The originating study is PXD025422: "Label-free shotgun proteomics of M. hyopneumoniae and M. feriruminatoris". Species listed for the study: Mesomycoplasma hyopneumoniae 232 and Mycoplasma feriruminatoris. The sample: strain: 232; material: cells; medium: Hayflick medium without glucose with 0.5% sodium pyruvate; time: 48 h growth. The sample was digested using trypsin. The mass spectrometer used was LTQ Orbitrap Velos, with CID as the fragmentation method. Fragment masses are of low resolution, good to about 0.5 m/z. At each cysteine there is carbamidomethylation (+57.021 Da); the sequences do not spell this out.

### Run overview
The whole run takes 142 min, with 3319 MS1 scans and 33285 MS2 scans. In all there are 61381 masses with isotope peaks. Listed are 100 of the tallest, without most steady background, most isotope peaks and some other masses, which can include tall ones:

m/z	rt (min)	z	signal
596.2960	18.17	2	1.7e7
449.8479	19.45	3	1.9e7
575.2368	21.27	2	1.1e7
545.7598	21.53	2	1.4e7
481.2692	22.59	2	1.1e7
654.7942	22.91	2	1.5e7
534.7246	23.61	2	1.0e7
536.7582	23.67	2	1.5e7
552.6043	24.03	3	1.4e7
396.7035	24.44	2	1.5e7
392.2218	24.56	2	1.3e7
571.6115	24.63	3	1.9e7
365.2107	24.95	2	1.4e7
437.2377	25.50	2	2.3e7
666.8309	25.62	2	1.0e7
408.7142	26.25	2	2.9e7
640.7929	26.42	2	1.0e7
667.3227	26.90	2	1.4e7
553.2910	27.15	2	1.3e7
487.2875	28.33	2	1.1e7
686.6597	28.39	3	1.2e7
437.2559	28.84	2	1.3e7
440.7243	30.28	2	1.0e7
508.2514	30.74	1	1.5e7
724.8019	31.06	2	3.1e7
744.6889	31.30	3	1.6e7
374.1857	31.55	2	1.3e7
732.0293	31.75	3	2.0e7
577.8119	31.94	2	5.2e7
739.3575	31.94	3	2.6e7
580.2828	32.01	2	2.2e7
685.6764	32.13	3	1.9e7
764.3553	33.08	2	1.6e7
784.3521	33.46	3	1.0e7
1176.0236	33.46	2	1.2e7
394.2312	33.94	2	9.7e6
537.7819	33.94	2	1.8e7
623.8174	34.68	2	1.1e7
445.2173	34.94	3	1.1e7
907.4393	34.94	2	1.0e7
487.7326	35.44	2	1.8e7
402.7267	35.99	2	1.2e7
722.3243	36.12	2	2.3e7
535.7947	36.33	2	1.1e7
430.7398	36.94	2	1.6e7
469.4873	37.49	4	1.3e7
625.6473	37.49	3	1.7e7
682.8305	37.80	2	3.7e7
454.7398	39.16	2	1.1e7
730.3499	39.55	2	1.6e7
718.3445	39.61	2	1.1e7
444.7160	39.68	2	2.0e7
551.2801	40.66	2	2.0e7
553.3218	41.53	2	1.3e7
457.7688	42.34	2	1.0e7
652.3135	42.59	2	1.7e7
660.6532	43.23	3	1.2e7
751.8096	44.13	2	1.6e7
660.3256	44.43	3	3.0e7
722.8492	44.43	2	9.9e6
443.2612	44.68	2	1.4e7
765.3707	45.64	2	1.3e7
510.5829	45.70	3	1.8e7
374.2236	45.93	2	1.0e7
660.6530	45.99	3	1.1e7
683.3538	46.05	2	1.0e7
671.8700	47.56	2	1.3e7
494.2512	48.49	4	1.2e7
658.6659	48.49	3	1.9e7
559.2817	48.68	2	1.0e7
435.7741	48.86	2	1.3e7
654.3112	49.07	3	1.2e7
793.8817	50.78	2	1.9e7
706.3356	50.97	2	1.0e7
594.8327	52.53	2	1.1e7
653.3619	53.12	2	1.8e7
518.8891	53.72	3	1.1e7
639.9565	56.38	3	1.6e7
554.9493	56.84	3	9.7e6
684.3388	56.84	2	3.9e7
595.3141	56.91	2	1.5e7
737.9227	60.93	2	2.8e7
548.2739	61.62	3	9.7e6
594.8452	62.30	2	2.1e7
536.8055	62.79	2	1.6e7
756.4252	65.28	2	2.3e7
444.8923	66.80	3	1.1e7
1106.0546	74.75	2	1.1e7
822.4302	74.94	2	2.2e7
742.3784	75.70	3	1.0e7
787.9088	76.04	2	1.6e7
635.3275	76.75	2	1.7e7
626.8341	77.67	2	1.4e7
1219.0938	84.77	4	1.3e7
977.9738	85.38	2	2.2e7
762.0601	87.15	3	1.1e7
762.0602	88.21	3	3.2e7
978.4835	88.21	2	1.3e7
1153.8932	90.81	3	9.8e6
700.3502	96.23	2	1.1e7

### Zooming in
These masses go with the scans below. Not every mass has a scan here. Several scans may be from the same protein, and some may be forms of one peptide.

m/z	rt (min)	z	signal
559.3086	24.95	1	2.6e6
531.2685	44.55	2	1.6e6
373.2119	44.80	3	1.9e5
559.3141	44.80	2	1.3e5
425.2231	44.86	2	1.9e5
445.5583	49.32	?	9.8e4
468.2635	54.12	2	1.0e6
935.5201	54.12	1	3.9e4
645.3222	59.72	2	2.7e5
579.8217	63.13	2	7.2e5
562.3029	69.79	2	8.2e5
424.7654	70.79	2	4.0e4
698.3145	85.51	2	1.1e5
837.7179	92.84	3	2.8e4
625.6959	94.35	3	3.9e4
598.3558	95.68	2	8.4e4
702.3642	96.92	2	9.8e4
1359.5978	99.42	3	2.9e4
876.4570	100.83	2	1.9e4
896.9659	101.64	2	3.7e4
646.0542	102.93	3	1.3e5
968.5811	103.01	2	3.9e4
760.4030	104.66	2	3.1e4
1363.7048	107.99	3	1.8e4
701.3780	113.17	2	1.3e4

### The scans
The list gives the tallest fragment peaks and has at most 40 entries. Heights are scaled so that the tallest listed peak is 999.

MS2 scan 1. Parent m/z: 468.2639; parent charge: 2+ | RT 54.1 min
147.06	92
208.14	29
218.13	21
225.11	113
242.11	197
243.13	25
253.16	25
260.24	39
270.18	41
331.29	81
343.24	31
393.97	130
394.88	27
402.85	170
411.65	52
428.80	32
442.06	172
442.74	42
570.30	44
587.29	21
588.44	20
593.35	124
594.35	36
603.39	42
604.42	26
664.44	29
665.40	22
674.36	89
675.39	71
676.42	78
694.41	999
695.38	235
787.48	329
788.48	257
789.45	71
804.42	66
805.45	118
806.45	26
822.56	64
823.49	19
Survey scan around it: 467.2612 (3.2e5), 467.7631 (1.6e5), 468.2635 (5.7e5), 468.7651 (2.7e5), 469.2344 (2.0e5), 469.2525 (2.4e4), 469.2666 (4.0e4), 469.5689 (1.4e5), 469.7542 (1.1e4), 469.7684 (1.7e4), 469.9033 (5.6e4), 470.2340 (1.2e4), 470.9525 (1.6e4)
Assignment: IQTFDIAK
Assignment confidence: highly likely
Peak assignments: 147.06 y_1, 218.13 y_2, 225.11 b_2-NH3, 242.11 b_2, 331.29 y_3, 343.24 b_3, 402.85 y_7-H2O++, 587.29 b_5-H2O, 593.35 y_5, 594.35 y_5 isotope, 676.42 y_6-H2O, 694.41 y_6, 695.38 y_6 isotope, 789.45 b_7, 804.42 y_7-H2O, 805.45 y_7-NH3, 806.45 y_7-NH3 isotope, 822.56 y_7, 823.49 y_7 isotope

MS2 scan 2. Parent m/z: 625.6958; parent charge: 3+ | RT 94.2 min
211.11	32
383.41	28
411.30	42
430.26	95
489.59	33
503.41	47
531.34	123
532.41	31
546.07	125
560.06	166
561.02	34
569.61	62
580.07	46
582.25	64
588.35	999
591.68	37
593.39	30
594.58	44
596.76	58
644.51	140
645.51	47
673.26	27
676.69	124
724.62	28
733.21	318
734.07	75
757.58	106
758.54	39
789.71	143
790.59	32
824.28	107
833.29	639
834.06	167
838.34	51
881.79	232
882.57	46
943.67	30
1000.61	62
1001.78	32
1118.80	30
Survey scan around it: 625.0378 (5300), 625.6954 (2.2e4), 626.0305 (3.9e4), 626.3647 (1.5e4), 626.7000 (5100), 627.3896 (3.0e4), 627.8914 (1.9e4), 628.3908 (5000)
Assignment: LPSIILTHGWLITPEGK
Assignment confidence: almost certain
Peak assignments: 211.11 b_2, 411.30 b_4, 430.26 y_4, 531.34 y_5, 532.41 y_5 isotope, 560.06 b_10++, 569.61 y_10++, 588.35 y_16+++, 644.51 y_6, 645.51 y_6 isotope, 676.69 y_12++, 733.21 y_13++, 757.58 y_7, 758.54 y_7 isotope, 789.71 y_14++, 824.28 y_15-H2O++, 833.29 y_15++, 881.79 y_16++, 943.67 y_8, 1000.61 y_9, 1001.78 y_9 isotope, 1118.80 b_10

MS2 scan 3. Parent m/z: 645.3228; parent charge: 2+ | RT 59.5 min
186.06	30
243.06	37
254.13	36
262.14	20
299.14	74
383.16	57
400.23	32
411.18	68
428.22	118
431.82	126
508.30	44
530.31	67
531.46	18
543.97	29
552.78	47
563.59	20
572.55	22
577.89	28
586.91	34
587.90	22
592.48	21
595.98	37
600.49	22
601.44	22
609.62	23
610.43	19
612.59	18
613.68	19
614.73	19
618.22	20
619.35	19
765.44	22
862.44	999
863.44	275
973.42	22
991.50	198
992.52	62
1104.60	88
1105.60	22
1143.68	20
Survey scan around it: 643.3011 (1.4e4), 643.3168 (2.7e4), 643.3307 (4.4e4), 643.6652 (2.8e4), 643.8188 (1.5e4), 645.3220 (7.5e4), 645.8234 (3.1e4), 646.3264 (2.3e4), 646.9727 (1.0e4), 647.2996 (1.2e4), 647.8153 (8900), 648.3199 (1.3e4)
Assignment: ANLEPQEFVDK
Assignment confidence: almost certain
Peak assignments: 186.06 b_2, 262.14 y_2, 299.14 b_3, 383.16 y_6++, 400.23 a_4, 411.18 b_4-NH3, 428.22 b_4, 431.82 y_7++, 508.30 y_4, 552.78 y_9++, 862.44 y_7, 863.44 y_7 isotope, 973.42 y_8-H2O, 991.50 y_8, 992.52 y_8 isotope, 1104.60 y_9, 1105.60 y_9 isotope, 1143.68 b_10

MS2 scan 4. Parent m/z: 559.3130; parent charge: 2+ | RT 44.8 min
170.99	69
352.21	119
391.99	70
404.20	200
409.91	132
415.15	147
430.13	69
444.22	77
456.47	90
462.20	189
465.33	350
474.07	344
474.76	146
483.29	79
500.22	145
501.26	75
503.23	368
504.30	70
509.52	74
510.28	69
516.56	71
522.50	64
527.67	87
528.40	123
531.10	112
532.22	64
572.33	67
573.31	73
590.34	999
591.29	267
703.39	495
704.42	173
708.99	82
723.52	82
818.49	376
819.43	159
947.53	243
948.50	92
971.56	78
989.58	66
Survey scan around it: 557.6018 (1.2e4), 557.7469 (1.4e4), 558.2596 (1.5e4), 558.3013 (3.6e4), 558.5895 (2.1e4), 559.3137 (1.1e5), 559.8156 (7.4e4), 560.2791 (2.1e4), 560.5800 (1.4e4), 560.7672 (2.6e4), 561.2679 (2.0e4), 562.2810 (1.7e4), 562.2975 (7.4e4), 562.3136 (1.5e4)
Assignment: GLEDLSVTRK
Assignment confidence: almost certain
Peak assignments: 170.99 b_2, 352.21 y_6++, 404.20 y_3, 409.91 y_7++, 415.15 b_4, 465.33 y_8-H2O++, 474.07 y_8++, 500.22 a_5, 503.23 y_4, 504.30 y_4 isotope, 531.10 y_9++, 572.33 y_5-H2O, 573.31 y_5-NH3, 590.34 y_5, 591.29 y_5 isotope, 703.39 y_6, 704.42 y_6 isotope, 818.49 y_7, 819.43 y_7 isotope, 947.53 y_8, 948.50 y_8 isotope, 971.56 b_9

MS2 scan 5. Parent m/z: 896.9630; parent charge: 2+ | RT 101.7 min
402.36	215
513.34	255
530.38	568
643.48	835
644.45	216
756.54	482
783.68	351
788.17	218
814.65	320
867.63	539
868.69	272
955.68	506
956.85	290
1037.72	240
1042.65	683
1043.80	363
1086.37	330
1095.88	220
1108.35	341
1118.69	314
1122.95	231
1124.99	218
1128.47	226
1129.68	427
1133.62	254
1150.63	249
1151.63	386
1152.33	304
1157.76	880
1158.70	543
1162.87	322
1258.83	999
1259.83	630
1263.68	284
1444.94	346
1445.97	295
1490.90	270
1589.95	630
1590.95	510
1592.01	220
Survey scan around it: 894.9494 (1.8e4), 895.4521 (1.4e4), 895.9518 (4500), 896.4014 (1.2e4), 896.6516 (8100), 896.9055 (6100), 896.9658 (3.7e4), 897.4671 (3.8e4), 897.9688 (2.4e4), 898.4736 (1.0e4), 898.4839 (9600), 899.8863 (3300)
Assignment: SNFWTDSAQIIQVVGK
Assignment confidence: almost certain
Peak assignments: 402.36 y_4, 513.34 y_5-NH3, 530.38 y_5, 643.48 y_6, 644.45 y_6 isotope, 756.54 y_7, 955.68 y_9, 956.85 y_9 isotope, 1042.65 y_10, 1043.80 y_10 isotope, 1133.62 b_10-NH3, 1150.63 b_10, 1157.76 y_11, 1158.70 y_11 isotope, 1258.83 y_12, 1259.83 y_12 isotope, 1263.68 b_11, 1444.94 y_13, 1445.97 y_13 isotope, 1490.90 b_13, 1589.95 b_14, 1590.95 b_14 isotope

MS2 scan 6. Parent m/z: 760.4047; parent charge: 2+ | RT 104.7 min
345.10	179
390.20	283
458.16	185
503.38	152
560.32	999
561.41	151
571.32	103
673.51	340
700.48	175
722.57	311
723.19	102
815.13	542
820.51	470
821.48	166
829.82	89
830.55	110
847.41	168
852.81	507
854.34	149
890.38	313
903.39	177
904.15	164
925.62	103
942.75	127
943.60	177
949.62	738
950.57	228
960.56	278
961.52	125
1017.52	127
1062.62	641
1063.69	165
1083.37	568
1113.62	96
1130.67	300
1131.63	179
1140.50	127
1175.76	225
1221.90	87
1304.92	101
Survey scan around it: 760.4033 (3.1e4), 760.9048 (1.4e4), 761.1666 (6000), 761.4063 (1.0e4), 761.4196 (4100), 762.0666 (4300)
Assignment: TNEILEFLGINEK
Assignment confidence: almost certain
Peak assignments: 345.10 b_3, 390.20 y_3, 458.16 b_4, 503.38 y_4, 560.32 y_5, 561.41 y_5 isotope, 571.32 b_5, 673.51 y_6, 700.48 b_6, 820.51 y_7, 821.48 y_7 isotope, 847.41 b_7, 943.60 b_8-NH3, 949.62 y_8, 950.57 y_8 isotope, 960.56 b_8, 961.52 b_8 isotope, 1017.52 b_9, 1062.62 y_9, 1063.69 y_9 isotope, 1113.62 b_10-NH3, 1130.67 b_10, 1131.63 b_10 isotope, 1175.76 y_10

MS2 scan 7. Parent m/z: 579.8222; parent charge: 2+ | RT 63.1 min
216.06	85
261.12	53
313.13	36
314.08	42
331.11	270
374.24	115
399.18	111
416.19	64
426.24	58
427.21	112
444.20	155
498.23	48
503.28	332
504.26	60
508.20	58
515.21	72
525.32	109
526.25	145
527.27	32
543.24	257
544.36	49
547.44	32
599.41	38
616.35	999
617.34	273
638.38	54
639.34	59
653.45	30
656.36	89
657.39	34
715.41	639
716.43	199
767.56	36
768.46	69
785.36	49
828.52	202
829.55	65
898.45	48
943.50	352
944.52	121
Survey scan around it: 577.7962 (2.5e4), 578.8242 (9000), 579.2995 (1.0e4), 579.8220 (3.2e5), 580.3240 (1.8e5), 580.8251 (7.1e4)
Assignment: TNDLVLEINK
Assignment confidence: almost certain
Peak assignments: 216.06 b_2, 261.12 y_2, 313.13 b_3-H2O, 314.08 b_3-NH3, 331.11 b_3, 374.24 y_3, 416.19 a_4, 426.24 b_4-H2O, 427.21 b_4-NH3, 444.20 b_4, 503.28 y_4, 504.26 y_4 isotope, 515.21 a_5, 525.32 b_5-H2O, 526.25 b_5-NH3, 527.27 b_5-NH3 isotope, 543.24 b_5, 544.36 b_5 isotope, 599.41 y_5-NH3, 616.35 y_5, 617.34 y_5 isotope, 638.38 b_6-H2O, 639.34 b_6-NH3, 656.36 b_6, 657.39 b_6 isotope, 715.41 y_6, 716.43 y_6 isotope, 768.46 b_7-NH3, 785.36 b_7, 828.52 y_7, 829.55 y_7 isotope, 898.45 b_8, 943.50 y_8, 944.52 y_8 isotope

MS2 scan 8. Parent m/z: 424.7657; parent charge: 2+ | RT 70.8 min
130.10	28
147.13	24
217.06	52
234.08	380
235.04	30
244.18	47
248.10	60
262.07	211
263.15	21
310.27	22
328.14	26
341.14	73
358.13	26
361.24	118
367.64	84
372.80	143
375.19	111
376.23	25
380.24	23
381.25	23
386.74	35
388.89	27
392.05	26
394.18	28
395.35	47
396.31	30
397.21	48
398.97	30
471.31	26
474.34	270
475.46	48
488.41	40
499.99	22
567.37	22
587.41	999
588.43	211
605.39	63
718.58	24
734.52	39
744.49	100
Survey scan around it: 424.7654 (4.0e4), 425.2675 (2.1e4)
Assignment: NFLLITK
Assignment confidence: almost certain
Peak assignments: 130.10 y_1-NH3, 147.13 y_1, 234.08 a_2, 244.18 b_2-H2O, 248.10 y_2, 262.07 b_2, 358.13 b_3-NH3, 361.24 y_3, 367.64 y_6++, 375.19 b_3, 376.23 b_3 isotope, 471.31 b_4-NH3, 474.34 y_4, 475.46 y_4 isotope, 488.41 b_4, 587.41 y_5, 588.43 y_5 isotope, 734.52 y_6

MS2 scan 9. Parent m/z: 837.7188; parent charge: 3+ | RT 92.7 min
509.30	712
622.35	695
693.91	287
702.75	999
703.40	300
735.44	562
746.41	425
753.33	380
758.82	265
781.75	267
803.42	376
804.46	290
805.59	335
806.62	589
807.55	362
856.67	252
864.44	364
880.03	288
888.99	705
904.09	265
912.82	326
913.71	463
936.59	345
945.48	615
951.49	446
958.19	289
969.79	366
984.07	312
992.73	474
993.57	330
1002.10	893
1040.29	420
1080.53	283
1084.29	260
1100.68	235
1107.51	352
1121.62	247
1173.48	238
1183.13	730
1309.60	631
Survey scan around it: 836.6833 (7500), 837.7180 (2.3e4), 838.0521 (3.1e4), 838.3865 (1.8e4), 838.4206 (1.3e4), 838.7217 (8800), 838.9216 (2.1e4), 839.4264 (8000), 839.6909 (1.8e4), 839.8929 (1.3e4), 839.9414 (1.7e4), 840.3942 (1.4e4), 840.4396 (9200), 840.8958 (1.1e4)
Assignment: no confident match

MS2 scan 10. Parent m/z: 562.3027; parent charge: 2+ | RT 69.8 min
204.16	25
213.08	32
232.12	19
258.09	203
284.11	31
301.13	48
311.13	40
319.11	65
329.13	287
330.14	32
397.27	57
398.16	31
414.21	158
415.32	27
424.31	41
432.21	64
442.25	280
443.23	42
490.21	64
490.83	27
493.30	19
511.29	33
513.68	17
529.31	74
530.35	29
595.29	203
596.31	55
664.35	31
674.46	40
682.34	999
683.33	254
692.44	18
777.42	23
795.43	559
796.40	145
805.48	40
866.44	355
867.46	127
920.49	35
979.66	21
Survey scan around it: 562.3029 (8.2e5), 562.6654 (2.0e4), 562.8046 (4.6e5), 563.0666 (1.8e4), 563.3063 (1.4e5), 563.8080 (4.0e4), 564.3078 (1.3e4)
Assignment: SGLAISYLDGK
Assignment confidence: almost certain
Peak assignments: 204.16 y_2, 258.09 b_3, 311.13 b_4-H2O, 319.11 y_3, 329.13 b_4, 414.21 y_4-H2O or a_5, 424.31 b_5-H2O, 432.21 y_4, 442.25 b_5, 443.23 b_5 isotope, 490.21 y_9++, 511.29 b_6-H2O, 529.31 b_6, 530.35 b_6 isotope, 595.29 y_5, 596.31 y_5 isotope, 674.46 b_7-H2O, 682.34 y_6, 683.33 y_6 isotope, 692.44 b_7, 795.43 y_7, 796.40 y_7 isotope, 805.48 b_8, 866.44 y_8, 867.46 y_8 isotope, 920.49 b_9, 979.66 y_9

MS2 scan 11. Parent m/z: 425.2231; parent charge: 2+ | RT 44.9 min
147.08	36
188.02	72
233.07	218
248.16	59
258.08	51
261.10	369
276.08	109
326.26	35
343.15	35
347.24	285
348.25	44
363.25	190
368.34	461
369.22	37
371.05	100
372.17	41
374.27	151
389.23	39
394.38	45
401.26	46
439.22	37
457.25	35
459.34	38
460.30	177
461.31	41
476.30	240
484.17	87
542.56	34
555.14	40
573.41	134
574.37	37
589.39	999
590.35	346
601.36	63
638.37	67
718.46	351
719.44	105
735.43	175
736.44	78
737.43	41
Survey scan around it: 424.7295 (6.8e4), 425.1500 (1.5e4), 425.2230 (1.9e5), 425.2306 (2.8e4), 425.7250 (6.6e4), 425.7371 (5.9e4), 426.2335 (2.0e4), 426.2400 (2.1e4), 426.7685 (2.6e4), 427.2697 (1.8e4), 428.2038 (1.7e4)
Assignment: MELISEK
Assignment confidence: almost certain
Peak assignments: 147.08 y_1, 233.07 a_2, 258.08 y_2-H2O, 261.10 b_2, 276.08 y_2, 363.25 y_3, 374.27 b_3, 476.30 y_4, 589.39 y_5, 590.35 y_5 isotope, 718.46 y_6, 719.44 y_6 isotope

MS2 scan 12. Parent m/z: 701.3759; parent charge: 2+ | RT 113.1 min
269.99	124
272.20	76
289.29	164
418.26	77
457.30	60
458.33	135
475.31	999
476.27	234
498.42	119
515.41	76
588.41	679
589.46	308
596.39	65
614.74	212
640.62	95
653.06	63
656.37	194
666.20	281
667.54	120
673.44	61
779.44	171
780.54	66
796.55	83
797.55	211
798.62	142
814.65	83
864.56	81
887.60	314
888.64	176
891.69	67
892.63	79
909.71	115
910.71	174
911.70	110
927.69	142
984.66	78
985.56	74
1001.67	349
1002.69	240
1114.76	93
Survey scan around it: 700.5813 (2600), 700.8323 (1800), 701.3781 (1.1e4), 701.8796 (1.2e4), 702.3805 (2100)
Assignment: SSLLNWLLGENR
Assignment confidence: almost certain
Peak assignments: 272.20 y_2-NH3, 289.29 y_2, 418.26 y_3, 457.30 y_4-H2O, 458.33 y_4-NH3, 475.31 y_4, 476.27 y_4 isotope, 498.42 b_5-NH3, 515.41 b_5, 588.41 y_5, 589.46 y_5 isotope, 614.74 y_10++, 673.44 a_6, 796.55 b_7-H2O, 797.55 b_7-NH3, 814.65 b_7, 887.60 y_7, 888.64 y_7 isotope, 909.71 b_8-H2O, 910.71 b_8-NH3, 911.70 b_8-NH3 isotope, 927.69 b_8, 984.66 b_9, 1001.67 y_8, 1002.69 y_8 isotope, 1114.76 y_9

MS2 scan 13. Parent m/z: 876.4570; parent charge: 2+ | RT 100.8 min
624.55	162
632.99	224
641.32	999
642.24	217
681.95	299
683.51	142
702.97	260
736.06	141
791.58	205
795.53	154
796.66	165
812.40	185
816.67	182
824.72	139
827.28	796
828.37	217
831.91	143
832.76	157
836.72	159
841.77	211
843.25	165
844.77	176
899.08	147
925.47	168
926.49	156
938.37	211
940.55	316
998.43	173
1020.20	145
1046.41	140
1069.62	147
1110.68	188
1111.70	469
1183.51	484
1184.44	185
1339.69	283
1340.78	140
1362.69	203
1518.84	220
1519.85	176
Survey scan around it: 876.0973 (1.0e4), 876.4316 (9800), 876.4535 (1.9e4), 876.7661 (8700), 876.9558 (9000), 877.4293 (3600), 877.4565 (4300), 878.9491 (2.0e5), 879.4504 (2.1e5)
Assignment: AVEIGVNEIWPFYSK
Assignment confidence: almost certain
Peak assignments: 641.32 y_5, 642.24 y_5 isotope, 683.51 b_7, 791.58 y_13++, 812.40 b_8, 827.28 y_6, 828.37 y_6 isotope, 925.47 b_9, 940.55 y_7, 1069.62 y_8, 1111.70 b_10, 1183.51 y_9, 1184.44 y_9 isotope, 1339.69 y_11, 1340.78 y_11 isotope, 1518.84 b_13, 1519.85 b_13 isotope

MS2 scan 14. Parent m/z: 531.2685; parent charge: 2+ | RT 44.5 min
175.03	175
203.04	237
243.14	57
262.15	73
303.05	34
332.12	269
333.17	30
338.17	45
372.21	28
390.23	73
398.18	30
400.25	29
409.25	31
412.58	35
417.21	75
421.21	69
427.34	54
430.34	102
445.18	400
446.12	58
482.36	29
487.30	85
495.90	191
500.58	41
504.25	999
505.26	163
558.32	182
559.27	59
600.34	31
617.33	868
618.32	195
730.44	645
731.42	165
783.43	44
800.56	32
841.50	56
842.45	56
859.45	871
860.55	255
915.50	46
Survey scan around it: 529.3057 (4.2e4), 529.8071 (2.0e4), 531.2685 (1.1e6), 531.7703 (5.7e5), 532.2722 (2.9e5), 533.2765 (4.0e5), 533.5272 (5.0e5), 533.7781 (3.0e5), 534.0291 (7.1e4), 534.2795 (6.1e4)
Assignment: AMELINQDK
Assignment confidence: almost certain
Peak assignments: 175.03 a_2, 203.04 b_2, 262.15 y_2, 332.12 b_3, 372.21 y_3-H2O, 390.23 y_3, 417.21 a_4, 427.34 b_4-H2O, 430.34 y_7++, 445.18 b_4, 446.12 b_4 isotope, 495.90 y_8++, 504.25 y_4, 505.26 y_4 isotope, 558.32 b_5, 559.27 b_5 isotope, 600.34 y_5-NH3, 617.33 y_5, 618.32 y_5 isotope, 730.44 y_6, 731.42 y_6 isotope, 783.43 b_7-NH3, 800.56 b_7, 841.50 y_7-H2O, 859.45 y_7, 860.55 y_7 isotope, 915.50 b_8

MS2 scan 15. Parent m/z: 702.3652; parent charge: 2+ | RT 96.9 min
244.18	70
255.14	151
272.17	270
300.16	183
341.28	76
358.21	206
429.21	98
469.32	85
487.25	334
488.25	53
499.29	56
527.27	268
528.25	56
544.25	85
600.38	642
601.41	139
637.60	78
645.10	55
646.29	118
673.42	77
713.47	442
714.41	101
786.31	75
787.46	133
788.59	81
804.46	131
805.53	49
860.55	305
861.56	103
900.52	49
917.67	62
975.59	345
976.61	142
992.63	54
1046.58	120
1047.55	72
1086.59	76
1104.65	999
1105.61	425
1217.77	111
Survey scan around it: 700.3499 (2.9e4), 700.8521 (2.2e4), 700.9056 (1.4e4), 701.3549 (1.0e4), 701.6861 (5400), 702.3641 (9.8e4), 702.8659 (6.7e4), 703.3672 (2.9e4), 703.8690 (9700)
Assignment: WLEDFLLENPK
Assignment confidence: almost certain
Peak assignments: 244.18 y_2, 272.17 a_2, 300.16 b_2, 341.28 y_3-NH3, 358.21 y_3, 429.21 b_3, 469.32 y_4-H2O, 487.25 y_4, 527.27 b_4-NH3, 528.25 b_4-NH3 isotope, 544.25 b_4, 600.38 y_5, 601.41 y_5 isotope, 673.42 b_5-H2O, 713.47 y_6, 714.41 y_6 isotope, 786.31 b_6-H2O, 787.46 b_6-NH3, 788.59 b_6-NH3 isotope, 804.46 b_6, 805.53 b_6 isotope, 860.55 y_7, 861.56 y_7 isotope, 900.52 b_7-NH3, 917.67 b_7, 975.59 y_8, 976.61 y_8 isotope, 1046.58 b_8, 1047.55 b_8 isotope, 1086.59 y_9-H2O, 1104.65 y_9, 1105.61 y_9 isotope, 1217.77 y_10

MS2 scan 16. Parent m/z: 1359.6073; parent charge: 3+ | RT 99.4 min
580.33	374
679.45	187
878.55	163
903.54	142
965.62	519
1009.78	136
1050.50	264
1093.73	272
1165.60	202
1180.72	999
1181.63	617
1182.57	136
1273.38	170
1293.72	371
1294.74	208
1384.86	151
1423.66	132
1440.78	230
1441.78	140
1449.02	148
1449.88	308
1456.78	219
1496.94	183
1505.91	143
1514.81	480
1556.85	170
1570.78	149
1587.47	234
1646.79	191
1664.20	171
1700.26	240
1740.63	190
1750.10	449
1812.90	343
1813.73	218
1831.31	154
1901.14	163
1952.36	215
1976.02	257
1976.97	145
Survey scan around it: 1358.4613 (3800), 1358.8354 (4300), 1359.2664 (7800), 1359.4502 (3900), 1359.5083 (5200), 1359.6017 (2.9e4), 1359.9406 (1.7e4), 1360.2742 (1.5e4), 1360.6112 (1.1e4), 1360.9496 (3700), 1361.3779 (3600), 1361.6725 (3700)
Assignment: MYEDNHIFN[Deamidated]GEYQGLYSISDEEFLSQSQAVYQNR with an M+1 precursor
Assignment confidence: more likely than not
Close rivals: MYEDNHIFN[Deamidated]GEYQ[Deamidated]GLYSISDEEFLSQSQAVYQNR, less likely
A deamidated peptide is hard to tell from a heavier isotope of the unmodified one.
Peak assignments (first sequence): 580.33 y_4, 679.45 y_5, 878.55 y_7, 903.54 b_7, 965.62 y_8, 1050.50 b_8, 1093.73 y_9, 1165.60 b_9, 1180.72 y_10, 1181.63 y_10 isotope, 1293.72 y_11, 1294.74 y_11 isotope, 1440.78 y_12, 1441.78 y_12 isotope, 1449.02 b_24++, 1514.81 b_12, 1587.47 y_27++, 1664.20 b_28++, 1812.90 b_15, 1813.73 b_15 isotope, 1901.14 y_16, 1976.02 b_16, 1976.97 b_16 isotope

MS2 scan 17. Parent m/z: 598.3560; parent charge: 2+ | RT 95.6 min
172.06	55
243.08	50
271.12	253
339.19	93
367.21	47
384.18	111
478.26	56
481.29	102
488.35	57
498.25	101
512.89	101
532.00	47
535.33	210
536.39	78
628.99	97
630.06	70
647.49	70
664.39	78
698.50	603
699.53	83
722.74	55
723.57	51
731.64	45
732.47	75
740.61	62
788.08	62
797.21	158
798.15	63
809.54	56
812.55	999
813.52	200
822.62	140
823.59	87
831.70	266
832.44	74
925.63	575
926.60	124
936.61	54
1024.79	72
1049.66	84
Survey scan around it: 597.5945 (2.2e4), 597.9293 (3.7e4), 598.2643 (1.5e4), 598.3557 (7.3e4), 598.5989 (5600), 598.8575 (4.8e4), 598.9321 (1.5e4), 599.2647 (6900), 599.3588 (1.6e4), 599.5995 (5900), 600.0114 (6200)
Assignment: GNVINPLDLLK
Assignment confidence: almost certain
Peak assignments: 172.06 b_2, 271.12 b_3, 367.21 b_4-NH3, 384.18 b_4, 481.29 b_5-NH3, 488.35 y_4, 498.25 b_5, 512.89 y_9++, 698.50 y_6, 699.53 y_6 isotope, 812.55 y_7, 813.52 y_7 isotope, 925.63 y_8, 926.60 y_8 isotope, 936.61 b_9, 1024.79 y_9, 1049.66 b_10

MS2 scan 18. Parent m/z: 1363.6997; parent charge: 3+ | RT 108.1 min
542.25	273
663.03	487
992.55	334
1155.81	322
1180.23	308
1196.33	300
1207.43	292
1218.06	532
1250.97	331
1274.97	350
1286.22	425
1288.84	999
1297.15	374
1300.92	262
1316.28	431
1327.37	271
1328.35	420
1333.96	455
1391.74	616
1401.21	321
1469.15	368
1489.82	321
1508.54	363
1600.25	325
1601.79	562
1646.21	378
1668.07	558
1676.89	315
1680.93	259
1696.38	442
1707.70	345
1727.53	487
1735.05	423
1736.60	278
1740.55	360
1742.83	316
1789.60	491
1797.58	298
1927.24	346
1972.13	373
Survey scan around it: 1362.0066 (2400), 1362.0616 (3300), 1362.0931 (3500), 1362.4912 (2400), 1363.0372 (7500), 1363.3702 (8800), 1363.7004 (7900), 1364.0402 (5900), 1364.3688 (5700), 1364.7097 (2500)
Assignment: not identified

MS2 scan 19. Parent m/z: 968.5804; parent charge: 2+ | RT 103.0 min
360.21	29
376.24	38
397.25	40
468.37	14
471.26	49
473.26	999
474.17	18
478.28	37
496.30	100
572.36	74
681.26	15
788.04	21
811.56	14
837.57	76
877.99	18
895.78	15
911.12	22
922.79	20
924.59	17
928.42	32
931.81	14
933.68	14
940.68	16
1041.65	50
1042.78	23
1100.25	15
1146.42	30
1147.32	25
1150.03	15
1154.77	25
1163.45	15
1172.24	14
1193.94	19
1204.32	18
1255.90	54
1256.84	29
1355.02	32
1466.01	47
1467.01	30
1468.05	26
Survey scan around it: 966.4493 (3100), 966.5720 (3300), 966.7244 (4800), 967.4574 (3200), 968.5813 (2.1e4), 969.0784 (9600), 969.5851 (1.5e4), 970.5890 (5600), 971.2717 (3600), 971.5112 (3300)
Assignment: GKPSVIVTITENILPNLK
Assignment confidence: highly likely
Peak assignments: 895.78 b_9, 922.79 y_8-H2O, 940.68 y_8, 1041.65 y_9, 1042.78 y_9 isotope, 1154.77 y_10, 1255.90 y_11, 1256.84 y_11 isotope, 1355.02 y_12, 1466.01 b_14, 1467.01 b_14 isotope

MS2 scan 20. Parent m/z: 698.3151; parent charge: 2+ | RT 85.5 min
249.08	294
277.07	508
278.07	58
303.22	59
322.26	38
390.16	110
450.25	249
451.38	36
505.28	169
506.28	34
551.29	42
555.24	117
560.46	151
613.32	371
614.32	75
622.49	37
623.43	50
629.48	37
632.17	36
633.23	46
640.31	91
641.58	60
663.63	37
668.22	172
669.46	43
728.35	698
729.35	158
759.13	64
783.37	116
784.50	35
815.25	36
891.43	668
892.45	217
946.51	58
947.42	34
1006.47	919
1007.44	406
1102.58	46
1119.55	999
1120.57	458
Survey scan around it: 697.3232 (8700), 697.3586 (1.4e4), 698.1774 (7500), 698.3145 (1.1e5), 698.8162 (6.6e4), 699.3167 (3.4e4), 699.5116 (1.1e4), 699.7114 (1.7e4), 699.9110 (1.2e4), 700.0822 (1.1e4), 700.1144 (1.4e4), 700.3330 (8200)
Assignment: FEIDYDYFQR
Assignment confidence: almost certain
Peak assignments: 249.08 a_2, 277.07 b_2, 303.22 y_2, 390.16 b_3, 450.25 y_3, 451.38 y_3 isotope, 505.28 b_4, 506.28 b_4 isotope, 551.29 y_8-H2O++, 560.46 y_8++, 613.32 y_4, 614.32 y_4 isotope, 640.31 a_5, 668.22 b_5, 728.35 y_5, 729.35 y_5 isotope, 783.37 b_6, 784.50 b_6 isotope, 891.43 y_6, 892.45 y_6 isotope, 946.51 b_7, 947.42 b_7 isotope, 1006.47 y_7, 1007.44 y_7 isotope, 1102.58 y_8-NH3, 1119.55 y_8, 1120.57 y_8 isotope

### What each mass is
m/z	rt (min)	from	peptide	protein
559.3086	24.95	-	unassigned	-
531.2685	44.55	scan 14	AMELINQDK	pfkA
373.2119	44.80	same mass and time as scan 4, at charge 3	GLEDLSVTRK	metG
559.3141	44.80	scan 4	GLEDLSVTRK	metG
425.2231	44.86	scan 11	MELISEK	metG
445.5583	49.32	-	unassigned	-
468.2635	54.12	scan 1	IQTFDIAK	pfkA
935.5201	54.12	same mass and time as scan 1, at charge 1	IQTFDIAK	pfkA
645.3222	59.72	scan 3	ANLEPQEFVDK	metG
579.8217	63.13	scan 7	TNDLVLEINK	pfkA
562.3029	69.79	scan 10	SGLAISYLDGK	pfkA
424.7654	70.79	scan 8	NFLLITK	metG
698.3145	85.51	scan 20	FEIDYDYFQR	metG
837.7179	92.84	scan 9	unassigned	-
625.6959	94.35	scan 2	LPSIILTHGWLITPEGK	metG
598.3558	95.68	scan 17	GNVINPLDLLK	metG
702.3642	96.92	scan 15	WLEDFLLENPK	metG
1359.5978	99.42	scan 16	MYEDNHIFN[Deamidated]GEYQGLYSISDEEFLSQSQAVYQNR with an M+1 precursor (uncertain)	metG, if the peptide is right
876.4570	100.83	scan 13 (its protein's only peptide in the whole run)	AVEIGVNEIWPFYSK	rsmE (rests on one peptide)
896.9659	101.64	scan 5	SNFWTDSAQIIQVVGK	metG
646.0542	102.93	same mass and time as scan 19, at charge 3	GKPSVIVTITENILPNLK	pfkA
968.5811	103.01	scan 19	GKPSVIVTITENILPNLK	pfkA
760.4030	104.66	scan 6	TNEILEFLGINEK	metG
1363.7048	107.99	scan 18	unassigned	-
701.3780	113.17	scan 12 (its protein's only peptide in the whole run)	SSLLNWLLGENR	der (rests on one peptide)

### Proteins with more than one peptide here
- Scans 1, 7, 10, 14 and 19: 5 peptides of ATP-dependent 6-phosphofructokinase (pfkA, Q601D3, Mesomycoplasma hyopneumoniae). These scans cover residues 213-230, 273-300 and 309-318 of its 322 residues.
- Scans 2, 3, 4, 5, 6, 8, 11, 15, 17 and 20: 10 peptides of Methionine--tRNA ligase (metG, Q600P5, Mesomycoplasma hyopneumoniae). These scans cover residues 70-80, 92-101, 162-168, 180-190, 209-218, 261-276, 297-313, 319-329 and 480-499 of its 520 residues. Scan 16 may belong here too.